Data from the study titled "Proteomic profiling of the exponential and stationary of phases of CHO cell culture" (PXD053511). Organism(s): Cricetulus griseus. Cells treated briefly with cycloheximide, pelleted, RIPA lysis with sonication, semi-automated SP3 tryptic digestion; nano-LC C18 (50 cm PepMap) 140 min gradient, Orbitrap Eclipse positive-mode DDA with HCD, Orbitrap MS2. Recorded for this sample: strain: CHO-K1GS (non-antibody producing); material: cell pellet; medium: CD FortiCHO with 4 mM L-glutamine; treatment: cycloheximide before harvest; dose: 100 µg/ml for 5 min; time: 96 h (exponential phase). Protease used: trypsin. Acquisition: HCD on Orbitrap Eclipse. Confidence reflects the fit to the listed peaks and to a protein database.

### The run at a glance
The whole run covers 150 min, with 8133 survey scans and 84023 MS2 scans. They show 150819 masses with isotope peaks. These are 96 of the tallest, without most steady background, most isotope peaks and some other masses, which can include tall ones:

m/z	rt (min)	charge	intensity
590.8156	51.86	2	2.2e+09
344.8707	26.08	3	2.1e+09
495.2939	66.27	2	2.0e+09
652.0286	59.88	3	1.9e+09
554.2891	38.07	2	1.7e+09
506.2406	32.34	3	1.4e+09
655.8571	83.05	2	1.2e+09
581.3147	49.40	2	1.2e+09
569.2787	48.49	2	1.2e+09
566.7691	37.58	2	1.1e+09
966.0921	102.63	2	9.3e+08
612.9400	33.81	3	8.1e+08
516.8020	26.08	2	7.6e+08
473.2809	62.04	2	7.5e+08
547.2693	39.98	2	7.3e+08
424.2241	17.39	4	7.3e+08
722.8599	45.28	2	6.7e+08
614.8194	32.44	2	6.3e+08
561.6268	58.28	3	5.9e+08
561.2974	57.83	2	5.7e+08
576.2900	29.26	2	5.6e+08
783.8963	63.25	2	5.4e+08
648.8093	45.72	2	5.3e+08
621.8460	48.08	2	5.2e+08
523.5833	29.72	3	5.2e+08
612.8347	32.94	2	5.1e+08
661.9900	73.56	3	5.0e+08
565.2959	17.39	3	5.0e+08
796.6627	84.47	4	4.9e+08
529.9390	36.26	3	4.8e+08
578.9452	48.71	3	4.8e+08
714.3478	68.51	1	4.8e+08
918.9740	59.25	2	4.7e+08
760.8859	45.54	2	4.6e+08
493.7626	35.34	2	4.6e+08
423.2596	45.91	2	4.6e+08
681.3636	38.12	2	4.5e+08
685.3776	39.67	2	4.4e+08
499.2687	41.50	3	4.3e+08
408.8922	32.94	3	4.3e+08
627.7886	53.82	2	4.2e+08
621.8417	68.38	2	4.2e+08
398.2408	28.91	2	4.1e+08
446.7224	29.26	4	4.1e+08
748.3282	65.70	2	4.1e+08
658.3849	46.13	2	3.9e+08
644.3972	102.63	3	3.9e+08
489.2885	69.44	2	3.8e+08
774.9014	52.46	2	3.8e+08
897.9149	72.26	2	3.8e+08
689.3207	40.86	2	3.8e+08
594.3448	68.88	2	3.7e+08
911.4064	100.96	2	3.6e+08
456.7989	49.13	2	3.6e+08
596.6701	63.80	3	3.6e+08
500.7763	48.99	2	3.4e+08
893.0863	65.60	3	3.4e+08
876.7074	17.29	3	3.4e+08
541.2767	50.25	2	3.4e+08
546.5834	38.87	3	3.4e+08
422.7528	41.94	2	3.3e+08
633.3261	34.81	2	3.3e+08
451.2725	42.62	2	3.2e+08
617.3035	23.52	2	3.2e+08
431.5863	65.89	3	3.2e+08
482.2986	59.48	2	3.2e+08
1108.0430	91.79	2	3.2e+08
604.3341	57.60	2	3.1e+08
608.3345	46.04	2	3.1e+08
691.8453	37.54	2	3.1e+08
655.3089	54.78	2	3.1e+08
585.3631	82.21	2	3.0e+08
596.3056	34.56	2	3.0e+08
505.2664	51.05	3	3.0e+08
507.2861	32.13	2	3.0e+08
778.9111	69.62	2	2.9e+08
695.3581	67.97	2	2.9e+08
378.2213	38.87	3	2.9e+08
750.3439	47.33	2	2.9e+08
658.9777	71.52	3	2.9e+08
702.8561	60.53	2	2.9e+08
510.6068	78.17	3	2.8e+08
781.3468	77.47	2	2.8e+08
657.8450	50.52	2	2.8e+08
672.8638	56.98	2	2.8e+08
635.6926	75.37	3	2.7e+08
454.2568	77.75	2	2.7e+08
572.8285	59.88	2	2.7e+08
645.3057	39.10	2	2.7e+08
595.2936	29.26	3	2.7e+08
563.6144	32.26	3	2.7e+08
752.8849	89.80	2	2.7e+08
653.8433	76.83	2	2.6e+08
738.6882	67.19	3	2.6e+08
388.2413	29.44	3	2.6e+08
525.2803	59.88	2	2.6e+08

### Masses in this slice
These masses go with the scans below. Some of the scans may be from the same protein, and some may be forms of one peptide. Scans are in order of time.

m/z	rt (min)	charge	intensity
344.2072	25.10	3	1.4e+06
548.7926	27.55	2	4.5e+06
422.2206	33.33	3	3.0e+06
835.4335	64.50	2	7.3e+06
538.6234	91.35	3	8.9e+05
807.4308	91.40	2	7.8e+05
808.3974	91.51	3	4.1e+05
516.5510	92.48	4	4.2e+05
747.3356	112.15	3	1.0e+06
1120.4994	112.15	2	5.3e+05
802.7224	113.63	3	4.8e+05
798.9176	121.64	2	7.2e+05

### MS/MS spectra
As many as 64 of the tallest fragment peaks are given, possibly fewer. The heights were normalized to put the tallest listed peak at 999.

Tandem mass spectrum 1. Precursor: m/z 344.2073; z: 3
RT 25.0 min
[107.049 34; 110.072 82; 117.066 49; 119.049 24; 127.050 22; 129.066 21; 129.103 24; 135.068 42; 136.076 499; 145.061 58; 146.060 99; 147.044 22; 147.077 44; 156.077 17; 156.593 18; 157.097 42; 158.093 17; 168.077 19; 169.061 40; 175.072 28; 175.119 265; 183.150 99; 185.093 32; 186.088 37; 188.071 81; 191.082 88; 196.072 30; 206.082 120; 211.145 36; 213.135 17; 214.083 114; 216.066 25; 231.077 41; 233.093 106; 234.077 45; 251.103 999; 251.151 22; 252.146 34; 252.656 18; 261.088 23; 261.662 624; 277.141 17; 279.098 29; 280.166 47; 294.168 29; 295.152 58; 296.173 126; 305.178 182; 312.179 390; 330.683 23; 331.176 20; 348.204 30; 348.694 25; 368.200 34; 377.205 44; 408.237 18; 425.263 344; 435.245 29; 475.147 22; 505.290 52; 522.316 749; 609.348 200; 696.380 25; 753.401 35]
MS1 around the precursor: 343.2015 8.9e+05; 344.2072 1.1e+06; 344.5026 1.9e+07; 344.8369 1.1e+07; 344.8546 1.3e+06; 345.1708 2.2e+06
Marked peaks: -
Putative IDs: no peptide assigned
Several fragments fit a peptide of similar m/z: DYGSSPLHR (3+), giving y1 175.12, b2 279.10, y2 312.18, y3 425.26, y4 522.32, y5 609.35, y6 696.38, y7 753.40

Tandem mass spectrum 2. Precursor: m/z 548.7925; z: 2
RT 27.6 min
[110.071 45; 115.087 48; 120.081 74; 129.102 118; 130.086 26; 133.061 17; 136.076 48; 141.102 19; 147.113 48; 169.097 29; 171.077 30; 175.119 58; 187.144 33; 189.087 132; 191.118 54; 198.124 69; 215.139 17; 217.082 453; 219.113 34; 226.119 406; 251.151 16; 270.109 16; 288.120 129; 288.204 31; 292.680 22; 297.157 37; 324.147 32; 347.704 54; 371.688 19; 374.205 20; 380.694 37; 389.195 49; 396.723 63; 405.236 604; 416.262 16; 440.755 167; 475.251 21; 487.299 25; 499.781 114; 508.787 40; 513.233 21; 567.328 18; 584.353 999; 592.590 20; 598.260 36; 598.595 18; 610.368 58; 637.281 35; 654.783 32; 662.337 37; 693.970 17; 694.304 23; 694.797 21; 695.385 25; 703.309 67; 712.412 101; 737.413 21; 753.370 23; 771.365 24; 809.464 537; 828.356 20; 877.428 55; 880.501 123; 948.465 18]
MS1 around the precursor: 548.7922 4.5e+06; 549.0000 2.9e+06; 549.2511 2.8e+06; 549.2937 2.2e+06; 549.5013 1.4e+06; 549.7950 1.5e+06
Marked peaks:
175.12	y1 +R
288.20	y2 +L
416.26	y3 +Q
487.30	y4 +A
584.35	y5 +P
292.68	y5++
712.41	y6 +Q
809.46	y7 +P
405.24	y7++
880.50	y8 +A
440.76	y8++
217.08	b2 +SE
288.12	b3 +A
513.23	b5 +PQ
567.33	y5-NH3
695.39	y6-NH3
396.72	y7-NH3++
270.11	b3-H2O
189.09	a2
141.10	internal AP-CO
169.10	internal AP
198.12	internal PQ-CO
226.12	internal PQ
297.16	internal APQ
Putative IDs:
* SEAPQPAQLR 99%
From: DNA-directed RNA polymerase (I79_009193, G3HF40)

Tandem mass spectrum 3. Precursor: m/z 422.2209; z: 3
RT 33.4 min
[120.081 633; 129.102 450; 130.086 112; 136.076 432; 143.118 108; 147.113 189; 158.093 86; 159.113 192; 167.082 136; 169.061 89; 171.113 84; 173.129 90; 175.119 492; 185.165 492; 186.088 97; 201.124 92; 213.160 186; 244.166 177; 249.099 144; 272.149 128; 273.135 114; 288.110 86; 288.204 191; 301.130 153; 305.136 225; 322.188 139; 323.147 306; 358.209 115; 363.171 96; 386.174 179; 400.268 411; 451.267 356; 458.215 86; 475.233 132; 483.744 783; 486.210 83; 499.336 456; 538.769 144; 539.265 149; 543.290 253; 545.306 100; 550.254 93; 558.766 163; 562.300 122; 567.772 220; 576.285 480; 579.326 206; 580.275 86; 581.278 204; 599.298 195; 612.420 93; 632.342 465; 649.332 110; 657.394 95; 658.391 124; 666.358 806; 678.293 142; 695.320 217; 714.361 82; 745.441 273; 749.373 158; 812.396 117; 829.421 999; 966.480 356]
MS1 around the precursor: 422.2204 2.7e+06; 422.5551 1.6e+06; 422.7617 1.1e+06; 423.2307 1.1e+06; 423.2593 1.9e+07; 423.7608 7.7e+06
Marked peaks:
175.12	y1 +R
288.20	y2 +L
451.27	y3 +Y
579.33	y4 +Q
666.36	y5 +S
829.42	y6 +Y
966.48	y7 +H
483.74	y7++
576.29	y9++ +GQ
171.11	b2 +LG
599.30	b5 +QHY
158.09	y1-NH3
562.30	y4-NH3
649.33	y5-NH3
812.40	y6-NH3
475.23	y7-NH3++
538.77	y8-H2O++
539.27	y8-NH3++
567.77	y9-NH3++
143.12	a2
186.09	internal GQ
273.14	internal HY-CO
301.13	internal HY
323.15	internal GQH
486.21	internal GQHY
136.08	Y immonium
Putative IDs:
* LGQHYSQYLR 99%
From: DNA-directed RNA polymerase (I79_009193, G3HF40)

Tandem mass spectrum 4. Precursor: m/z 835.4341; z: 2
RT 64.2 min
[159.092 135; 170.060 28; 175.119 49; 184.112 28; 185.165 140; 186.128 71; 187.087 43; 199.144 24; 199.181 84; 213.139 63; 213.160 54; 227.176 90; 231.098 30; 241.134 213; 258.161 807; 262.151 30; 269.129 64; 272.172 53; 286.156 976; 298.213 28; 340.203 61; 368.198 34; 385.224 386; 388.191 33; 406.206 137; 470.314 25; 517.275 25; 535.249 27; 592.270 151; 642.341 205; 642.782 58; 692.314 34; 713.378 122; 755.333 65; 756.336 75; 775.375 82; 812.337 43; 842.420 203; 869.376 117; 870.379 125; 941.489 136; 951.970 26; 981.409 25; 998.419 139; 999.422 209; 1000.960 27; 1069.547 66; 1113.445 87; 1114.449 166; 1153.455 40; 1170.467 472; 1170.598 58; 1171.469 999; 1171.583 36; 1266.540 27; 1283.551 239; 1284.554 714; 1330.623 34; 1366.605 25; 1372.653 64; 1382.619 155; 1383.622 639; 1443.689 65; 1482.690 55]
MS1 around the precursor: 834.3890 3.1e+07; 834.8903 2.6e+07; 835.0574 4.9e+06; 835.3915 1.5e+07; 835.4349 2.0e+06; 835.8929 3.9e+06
Marked peaks:
175.12	y1 +R
272.17	y2 +P
642.34	y5 +PC(cam)L
713.38	y6 +A
842.42	y7 +E
941.49	y8 +V
1069.55	y9 +Q
1170.60	y10 +T
1372.65	y12 +SD
1443.69	y13 +A
227.18	b2 +LL
298.21	b3 +A
199.18	a2
Putative IDs:
* LLASDTQVEAPC(cam)LPR 90%
From: DNA-directed RNA polymerase (I79_009193, G3HF40)

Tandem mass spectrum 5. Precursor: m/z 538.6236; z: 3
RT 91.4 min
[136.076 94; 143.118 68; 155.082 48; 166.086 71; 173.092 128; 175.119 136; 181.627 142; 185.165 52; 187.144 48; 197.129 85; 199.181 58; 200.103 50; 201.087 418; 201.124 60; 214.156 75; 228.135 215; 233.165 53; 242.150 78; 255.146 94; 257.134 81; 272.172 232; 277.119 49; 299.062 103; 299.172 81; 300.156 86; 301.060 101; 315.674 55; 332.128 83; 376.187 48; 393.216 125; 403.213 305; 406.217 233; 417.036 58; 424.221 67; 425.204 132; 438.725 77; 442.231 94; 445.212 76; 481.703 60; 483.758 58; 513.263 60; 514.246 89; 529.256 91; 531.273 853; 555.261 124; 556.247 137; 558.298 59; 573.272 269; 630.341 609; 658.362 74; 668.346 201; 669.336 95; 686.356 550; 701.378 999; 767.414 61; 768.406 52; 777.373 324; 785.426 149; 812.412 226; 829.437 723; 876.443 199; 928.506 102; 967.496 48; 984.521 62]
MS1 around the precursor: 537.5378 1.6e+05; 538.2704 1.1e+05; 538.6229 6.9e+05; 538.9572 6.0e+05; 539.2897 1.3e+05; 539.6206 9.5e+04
Marked peaks:
175.12	y1 +R
272.17	y2 +P
403.21	y3 +M
531.27	y4 +Q
630.34	y5 +V
315.67	y5++
701.38	y6 +A
829.44	y7 +Q
928.51	y8 +V
242.15	b2 +QL
442.23	b4 +AE
573.27	b5 +M
686.36	b6 +L
785.43	b7 +V
984.52	b9 +QA
255.15	y2-NH3
513.26	y4-H2O
514.25	y4-NH3
812.41	y7-NH3
424.22	b4-H2O
425.20	b4-NH3
555.26	b5-H2O
556.25	b5-NH3
668.35	b6-H2O
669.34	b6-NH3
767.41	b7-H2O
967.50	b9-NH3
214.16	a2
658.36	a6
173.09	internal AE-CO
200.10	internal QA
201.09	internal AE
228.14	internal VQ
299.17	internal VQA
332.13	internal AEM
445.21	internal LAEM
Putative IDs:
* QLAEMLVQAVQMPR 99%
From: DNA-directed RNA polymerase (I79_009193, G3HF40)

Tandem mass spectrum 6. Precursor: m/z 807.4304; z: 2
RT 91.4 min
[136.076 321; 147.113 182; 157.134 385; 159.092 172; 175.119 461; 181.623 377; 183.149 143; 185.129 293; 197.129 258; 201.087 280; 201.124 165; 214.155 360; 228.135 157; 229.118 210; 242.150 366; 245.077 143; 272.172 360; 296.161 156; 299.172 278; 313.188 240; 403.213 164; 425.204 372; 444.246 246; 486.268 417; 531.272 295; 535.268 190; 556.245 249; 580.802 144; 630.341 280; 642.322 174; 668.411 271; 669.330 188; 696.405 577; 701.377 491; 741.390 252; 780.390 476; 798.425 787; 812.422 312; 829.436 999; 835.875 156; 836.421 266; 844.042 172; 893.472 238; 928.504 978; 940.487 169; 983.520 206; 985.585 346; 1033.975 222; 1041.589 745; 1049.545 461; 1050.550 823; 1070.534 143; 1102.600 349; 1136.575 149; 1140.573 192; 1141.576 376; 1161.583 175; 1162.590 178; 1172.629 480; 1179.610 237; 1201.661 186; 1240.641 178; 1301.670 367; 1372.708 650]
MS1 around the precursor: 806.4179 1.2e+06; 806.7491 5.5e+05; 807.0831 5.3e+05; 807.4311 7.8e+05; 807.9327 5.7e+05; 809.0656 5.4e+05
The same neutral mass as scan 5, at another charge and at about the same time. The peaks in common include that scan's y1, y2, y3, y4, y5, y6, y7 and y8.
Marked peaks:
175.12	y1 +R
272.17	y2 +P
403.21	y3 +M
531.27	y4 +Q
630.34	y5 +V
701.38	y6 +A
829.44	y7 +Q
928.50	y8 +V
1041.59	y9 +L
1172.63	y10 +M
1301.67	y11 +E
1372.71	y12 +A
242.15	b2 +QL
313.19	b3 +A
296.16	b3-NH3
425.20	b4-NH3
556.25	b5-NH3
669.33	b6-NH3
214.16	a2
798.43	p-H2O++
157.13	internal LA-CO
185.13	internal LA
201.09	internal AE
228.14	internal VQ
299.17	internal VQA
Putative IDs:
* QLAEMLVQAVQMPR 99%
From: DNA-directed RNA polymerase (I79_009193, G3HF40)
Apparently also in the isolation window: RDQLEVAQEAVQPADIMFSLR (3+), giving b5 642.32, b6 741.39, b7 812.42, b8 940.49, y9 1049.55, b10 1140.57

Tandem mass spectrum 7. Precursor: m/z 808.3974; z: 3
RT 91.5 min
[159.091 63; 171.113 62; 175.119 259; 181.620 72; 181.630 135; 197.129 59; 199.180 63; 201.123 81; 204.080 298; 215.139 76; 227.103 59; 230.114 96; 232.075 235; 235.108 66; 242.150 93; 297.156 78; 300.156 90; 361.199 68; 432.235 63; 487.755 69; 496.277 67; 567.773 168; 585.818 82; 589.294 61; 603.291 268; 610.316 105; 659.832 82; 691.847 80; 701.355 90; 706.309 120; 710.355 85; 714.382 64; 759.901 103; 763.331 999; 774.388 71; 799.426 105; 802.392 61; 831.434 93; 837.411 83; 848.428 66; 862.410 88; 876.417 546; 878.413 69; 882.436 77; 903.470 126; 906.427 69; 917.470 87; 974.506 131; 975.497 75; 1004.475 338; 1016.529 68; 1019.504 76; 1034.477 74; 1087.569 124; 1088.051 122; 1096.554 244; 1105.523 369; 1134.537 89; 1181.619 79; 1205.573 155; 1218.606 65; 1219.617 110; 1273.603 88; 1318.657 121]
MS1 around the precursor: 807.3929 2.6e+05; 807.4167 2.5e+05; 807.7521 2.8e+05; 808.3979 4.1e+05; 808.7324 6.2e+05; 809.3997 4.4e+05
Marked peaks:
175.12	y1 +R
361.20	y2 +W
432.24	y3 +A
706.31	y5 +NC(cam)
763.33	y6 +G
876.42	y7 +L
1004.48	y8 +Q
1105.52	y9 +T
1218.61	y10 +L
1096.55	y20++
232.08	b2 +C(cam)A
906.43	b9
1019.50	b10 +L
1134.54	b11 +D
567.77	b11++
1205.57	b12 +A
603.29	b12++
1318.66	b13 +L
659.83	b13++
710.36	b14++ +T
774.39	b15++ +Q
1088.05	y20-NH3++
701.36	b14-H2O++
204.08	a2
802.39	p-H2O+++
171.11	internal LG
197.13	internal LT-H2O
215.14	internal LT
230.11	internal TQ
242.15	internal QL
297.16	internal PAQ
300.16	internal ALD
159.09	W immonium
Putative IDs:
* C(cam)APAQLHGALDALTQLGNC(cam)AWR 99%
From: DNA-directed RNA polymerase (I79_009193, G3HF40)

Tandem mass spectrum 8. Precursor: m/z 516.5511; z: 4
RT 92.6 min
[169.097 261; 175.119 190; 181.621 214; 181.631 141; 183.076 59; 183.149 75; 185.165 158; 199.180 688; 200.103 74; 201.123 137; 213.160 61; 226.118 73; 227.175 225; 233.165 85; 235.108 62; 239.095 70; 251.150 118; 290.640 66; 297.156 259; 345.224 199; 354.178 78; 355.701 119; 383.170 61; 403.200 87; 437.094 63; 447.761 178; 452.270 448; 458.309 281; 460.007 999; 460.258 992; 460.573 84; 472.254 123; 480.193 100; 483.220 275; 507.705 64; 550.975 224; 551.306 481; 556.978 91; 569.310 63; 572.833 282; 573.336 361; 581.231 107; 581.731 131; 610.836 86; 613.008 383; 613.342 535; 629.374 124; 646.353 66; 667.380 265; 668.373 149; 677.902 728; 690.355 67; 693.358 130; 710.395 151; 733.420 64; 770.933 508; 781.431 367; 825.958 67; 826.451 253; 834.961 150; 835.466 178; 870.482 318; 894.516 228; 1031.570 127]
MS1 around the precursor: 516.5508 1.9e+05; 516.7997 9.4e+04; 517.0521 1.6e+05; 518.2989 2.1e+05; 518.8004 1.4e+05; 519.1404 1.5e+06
Marked peaks:
175.12	y1 +R
345.22	y3 +GL
458.31	y4 +L
573.34	y5 +D
710.40	y6 +H
355.70	y6++
781.43	y7 +A
894.52	y8 +L
447.76	y8++
1031.57	y9 +H
572.83	y10++ +L
629.37	y11++ +L
677.90	y12++ +P
452.27	y12+++
770.93	y14++ +GE
834.96	y15++ +Q
556.98	y15+++
870.48	y16++ +A
613.01	y17+++ +P
460.01	y17++++
227.18	b2 +LL
733.42	y13-H2O++
825.96	y15-H2O++
826.45	y15-NH3++
199.18	a2
169.10	internal PA
200.10	internal AQ
251.15	internal LH
297.16	internal PAQ
354.18	internal PAQG
483.22	internal PAQGE
460.26	y17++++ 13C
613.34	y17+++ 13C
835.47	y15++ 13C
Putative IDs:
* LLPAQGEPLLHLAHDLGLR 99%
From: DNA-directed RNA polymerase (I79_009193, G3HF40)

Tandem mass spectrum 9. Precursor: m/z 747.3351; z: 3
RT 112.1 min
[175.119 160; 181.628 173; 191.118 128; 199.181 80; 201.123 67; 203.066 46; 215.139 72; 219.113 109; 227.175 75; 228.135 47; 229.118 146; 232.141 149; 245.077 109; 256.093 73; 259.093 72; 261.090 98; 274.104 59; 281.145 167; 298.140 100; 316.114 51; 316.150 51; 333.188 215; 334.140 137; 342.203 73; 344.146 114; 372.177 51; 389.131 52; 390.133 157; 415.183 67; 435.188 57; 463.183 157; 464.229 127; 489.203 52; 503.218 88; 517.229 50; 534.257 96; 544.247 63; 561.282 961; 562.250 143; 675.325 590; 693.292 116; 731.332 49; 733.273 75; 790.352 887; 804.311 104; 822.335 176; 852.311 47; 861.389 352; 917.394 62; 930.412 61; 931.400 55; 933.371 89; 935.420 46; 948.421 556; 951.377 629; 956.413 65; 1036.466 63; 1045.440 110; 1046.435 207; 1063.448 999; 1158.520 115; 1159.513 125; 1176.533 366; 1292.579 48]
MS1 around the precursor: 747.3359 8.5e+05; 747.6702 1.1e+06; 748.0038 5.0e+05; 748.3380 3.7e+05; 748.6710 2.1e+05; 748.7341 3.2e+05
Marked peaks:
175.12	y1 +R
232.14	y2 +G
333.19	y3 +T
464.23	y4 +M
561.28	y5 +P
281.15	y5++
675.33	y6 +N
790.35	y7 +D
861.39	y8 +A
948.42	y9 +S
1063.45	y10 +D
1176.53	y11 +L
219.11	b2 +FA
334.14	b3 +D
463.18	b4 +E
562.25	b5 +V
693.29	b6 +M
822.34	b7 +E
951.38	b8 +E
1292.58	b11 +ILD
930.41	y9-H2O
931.40	y9-NH3
1045.44	y10-H2O
1158.52	y11-H2O
933.37	b8-H2O
191.12	a2
435.19	a4
534.26	a5
199.18	internal IL-CO
201.12	internal EV-CO
203.07	internal DS
227.18	internal IL
229.12	internal EV
245.08	internal DE
256.09	internal DSA-H2O
259.09	internal EE
261.09	internal ME
274.10	internal DSA
298.14	internal LDS-H2O
316.11	internal ADE
316.15	internal LDS
342.20	internal ILD
344.15	internal DEV
372.18	internal EEI
389.13	internal DSAD
390.13	internal MEE
415.18	internal ADEV
489.20	internal EVME
503.22	internal MEEI
Putative IDs:
* FADEVMEEILDSADNPMTGR 99%
From: DNA-directed RNA polymerase (I79_009193, G3HF40)

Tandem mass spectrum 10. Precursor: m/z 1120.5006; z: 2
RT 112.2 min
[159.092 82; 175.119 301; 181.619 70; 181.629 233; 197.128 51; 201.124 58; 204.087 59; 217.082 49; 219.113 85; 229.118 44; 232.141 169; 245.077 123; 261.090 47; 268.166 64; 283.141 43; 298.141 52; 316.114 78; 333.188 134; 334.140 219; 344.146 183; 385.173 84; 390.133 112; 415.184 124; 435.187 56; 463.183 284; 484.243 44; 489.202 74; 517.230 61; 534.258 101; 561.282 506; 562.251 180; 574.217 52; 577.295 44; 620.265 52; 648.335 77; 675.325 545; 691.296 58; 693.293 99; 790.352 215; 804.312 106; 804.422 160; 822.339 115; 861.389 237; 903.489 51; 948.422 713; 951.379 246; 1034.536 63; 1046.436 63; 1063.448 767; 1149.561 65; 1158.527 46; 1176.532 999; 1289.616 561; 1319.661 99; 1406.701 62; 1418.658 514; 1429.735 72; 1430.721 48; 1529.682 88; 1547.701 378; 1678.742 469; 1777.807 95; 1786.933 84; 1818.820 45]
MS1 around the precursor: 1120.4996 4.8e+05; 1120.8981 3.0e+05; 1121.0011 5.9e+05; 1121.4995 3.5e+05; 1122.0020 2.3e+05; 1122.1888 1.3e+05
Same neutral mass as scan 9, in a different charge state and at about the same time. The peaks in common include scan 9's y3, y5, y6, y7, y8, y9, y10 and y11.
Marked peaks:
175.12	y1 +R
232.14	y2 +G
333.19	y3 +T
561.28	y5 +PM
675.33	y6 +N
790.35	y7 +D
861.39	y8 +A
948.42	y9 +S
1063.45	y10 +D
1176.53	y11 +L
1289.62	y12 +I
1418.66	y13 +E
1547.70	y14 +E
1678.74	y15 +M
1777.81	y16 +V
219.11	b2 +FA
334.14	b3 +D
463.18	b4 +E
562.25	b5 +V
693.29	b6 +M
822.34	b7 +E
951.38	b8 +E
1158.53	y11-H2O
1529.68	y14-H2O
435.19	a4
534.26	a5
201.12	internal EV-CO
217.08	internal DE-CO
229.12	internal EV
245.08	internal DE
261.09	internal ME
316.11	internal ADE
344.15	internal DEV
390.13	internal MEE
415.18	internal ADEV
489.20	internal EVME
Putative IDs:
* FADEVMEEILDSADNPMTGR 99%
From: DNA-directed RNA polymerase (I79_009193, G3HF40)

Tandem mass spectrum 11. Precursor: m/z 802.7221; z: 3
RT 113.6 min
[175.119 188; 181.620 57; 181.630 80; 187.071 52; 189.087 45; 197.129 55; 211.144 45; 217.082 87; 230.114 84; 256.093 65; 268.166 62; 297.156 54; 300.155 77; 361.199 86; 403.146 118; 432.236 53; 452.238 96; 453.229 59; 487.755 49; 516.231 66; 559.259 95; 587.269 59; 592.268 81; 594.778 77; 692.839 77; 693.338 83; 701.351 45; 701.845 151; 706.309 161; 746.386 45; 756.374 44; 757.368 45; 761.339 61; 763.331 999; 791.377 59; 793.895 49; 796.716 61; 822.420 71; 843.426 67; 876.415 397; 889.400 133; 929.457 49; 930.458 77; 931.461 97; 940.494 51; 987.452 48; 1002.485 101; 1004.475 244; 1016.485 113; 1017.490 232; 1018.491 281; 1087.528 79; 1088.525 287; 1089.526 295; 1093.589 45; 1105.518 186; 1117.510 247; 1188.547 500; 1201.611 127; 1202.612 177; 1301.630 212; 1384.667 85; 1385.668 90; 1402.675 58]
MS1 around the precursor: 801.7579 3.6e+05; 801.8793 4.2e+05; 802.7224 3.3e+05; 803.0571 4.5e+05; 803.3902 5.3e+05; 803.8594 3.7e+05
Relative to scan 7, the neutral mass is about 17.03 Da lighter. Shared peaks include that scan's y1, y2, y3, y5, y6, y7, y8 and y9. Shifted by that mass, divided by the ion's charge: that scan's b9 to 889.40, b10 to 1002.49, b11 to 1117.51, b11++ to 559.26, b12 to 1188.55.
Marked peaks:
175.12	y1 +R
361.20	y2 +W
432.24	y3 +A
592.27	y4 +C(cam)
706.31	y5 +N
763.33	y6 +G
876.42	y7 +L
1004.48	y8 +Q
1105.52	y9 +T
761.34	b7
889.40	b9 +GA
1002.49	b10 +L
1117.51	b11 +D
559.26	b11++
1188.55	b12 +A
594.78	b12++
1301.63	b13 +L
1402.68	b14 +T
701.85	b14++
822.42	b16++ +QL
987.45	y8-NH3
1384.67	b14-H2O
692.84	b14-H2O++
796.72	p-H2O+++
187.07	internal DA
230.11	internal TQ
297.16	internal PAQ
300.16	internal ALD
693.34	b14-H2O++ 13C
1385.67	b14-H2O 13C
Putative IDs:
* C(pyrocam)APAQLHGALDALTQLGNC(cam)AWR 65%
* another sequence or form 35%
From: DNA-directed RNA polymerase (I79_009193, G3HF40), if the peptide is right

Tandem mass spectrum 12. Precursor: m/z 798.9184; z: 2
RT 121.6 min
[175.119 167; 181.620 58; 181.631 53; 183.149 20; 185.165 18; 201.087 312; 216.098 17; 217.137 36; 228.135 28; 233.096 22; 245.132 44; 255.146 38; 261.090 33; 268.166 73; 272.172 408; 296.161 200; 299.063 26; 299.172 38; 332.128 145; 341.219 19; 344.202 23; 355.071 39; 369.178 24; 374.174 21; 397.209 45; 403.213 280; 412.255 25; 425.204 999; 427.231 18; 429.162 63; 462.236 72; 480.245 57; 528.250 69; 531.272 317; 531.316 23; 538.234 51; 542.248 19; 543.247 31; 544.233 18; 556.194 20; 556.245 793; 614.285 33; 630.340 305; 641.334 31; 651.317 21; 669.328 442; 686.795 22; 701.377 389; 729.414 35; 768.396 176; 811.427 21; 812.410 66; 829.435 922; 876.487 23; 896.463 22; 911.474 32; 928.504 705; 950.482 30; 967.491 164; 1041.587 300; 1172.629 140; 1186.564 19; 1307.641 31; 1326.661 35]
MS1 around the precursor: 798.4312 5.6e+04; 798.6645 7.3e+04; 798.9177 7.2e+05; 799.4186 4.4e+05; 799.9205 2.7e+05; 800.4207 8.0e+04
Relative to scan 6, the neutral mass is about 17.02 Da lighter. Recurring here: scan 6's y3, y4, y5, y6, y7, y8, y9 and y10. Moved by the same mass: scan 6's b3 to 296.16.
Marked peaks:
175.12	y1 +R
272.17	y2 +P
403.21	y3 +M
531.27	y4 +Q
630.34	y5 +V
701.38	y6 +A
829.44	y7 +Q
928.50	y8 +V
1041.59	y9 +L
1172.63	y10 +M
296.16	b3 +(pyro)-QLA
425.20	b4 +E
556.25	b5 +M
669.33	b6 +L
768.40	b7 +V
896.46	b8 +Q
967.49	b9 +A
255.15	y2-NH3
812.41	y7-NH3
911.47	y8-NH3
538.23	b5-H2O
651.32	b6-H2O
1307.64	b12-H2O
268.17	a3
397.21	a4
528.25	a5
641.33	a6
201.09	internal AE
217.14	internal ML-CO
228.14	internal VQ
233.10	internal EM-CO
245.13	internal ML
261.09	internal EM
299.17	internal VQA
332.13	internal AEM
341.22	internal LVQ
344.20	internal MLV
374.17	internal EML
412.26	internal LVQA
427.23	internal QAVQ
Putative IDs:
* (pyro)-QLAEMLVQAVQMPR 99%
From: DNA-directed RNA polymerase (I79_009193, G3HF40)

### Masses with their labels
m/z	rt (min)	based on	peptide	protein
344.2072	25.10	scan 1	unknown	-
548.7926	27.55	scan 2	SEAPQPAQLR	DNA-directed RNA polymerase (G3HF40)
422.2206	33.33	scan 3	LGQHYSQYLR	DNA-directed RNA polymerase (G3HF40)
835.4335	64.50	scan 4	LLASDTQVEAPC(cam)LPR	DNA-directed RNA polymerase (G3HF40)
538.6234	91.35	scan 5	QLAEMLVQAVQMPR	DNA-directed RNA polymerase (G3HF40)
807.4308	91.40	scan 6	QLAEMLVQAVQMPR	DNA-directed RNA polymerase (G3HF40)
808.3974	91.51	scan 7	C(cam)APAQLHGALDALTQLGNC(cam)AWR	DNA-directed RNA polymerase (G3HF40)
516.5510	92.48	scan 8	LLPAQGEPLLHLAHDLGLR	DNA-directed RNA polymerase (G3HF40)
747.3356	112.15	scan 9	FADEVMEEILDSADNPMTGR	DNA-directed RNA polymerase (G3HF40)
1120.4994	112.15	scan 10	FADEVMEEILDSADNPMTGR	DNA-directed RNA polymerase (G3HF40)
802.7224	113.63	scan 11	C(pyrocam)APAQLHGALDALTQLGNC(cam)AWR (uncertain)	DNA-directed RNA polymerase (G3HF40), if the peptide is right
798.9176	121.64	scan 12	(pyro)-QLAEMLVQAVQMPR	DNA-directed RNA polymerase (G3HF40)

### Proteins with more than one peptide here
- Scans 2, 3, 4, 5, 6, 7, 8, 9, 10 and 12: 7 peptides of DNA-directed RNA polymerase (I79_009193, G3HF40). These scans cover residues 457-475, 494-518, 546-559, 655-676, 704-713 and 831-850 of its 1232 residues. Scan 11 may belong here too.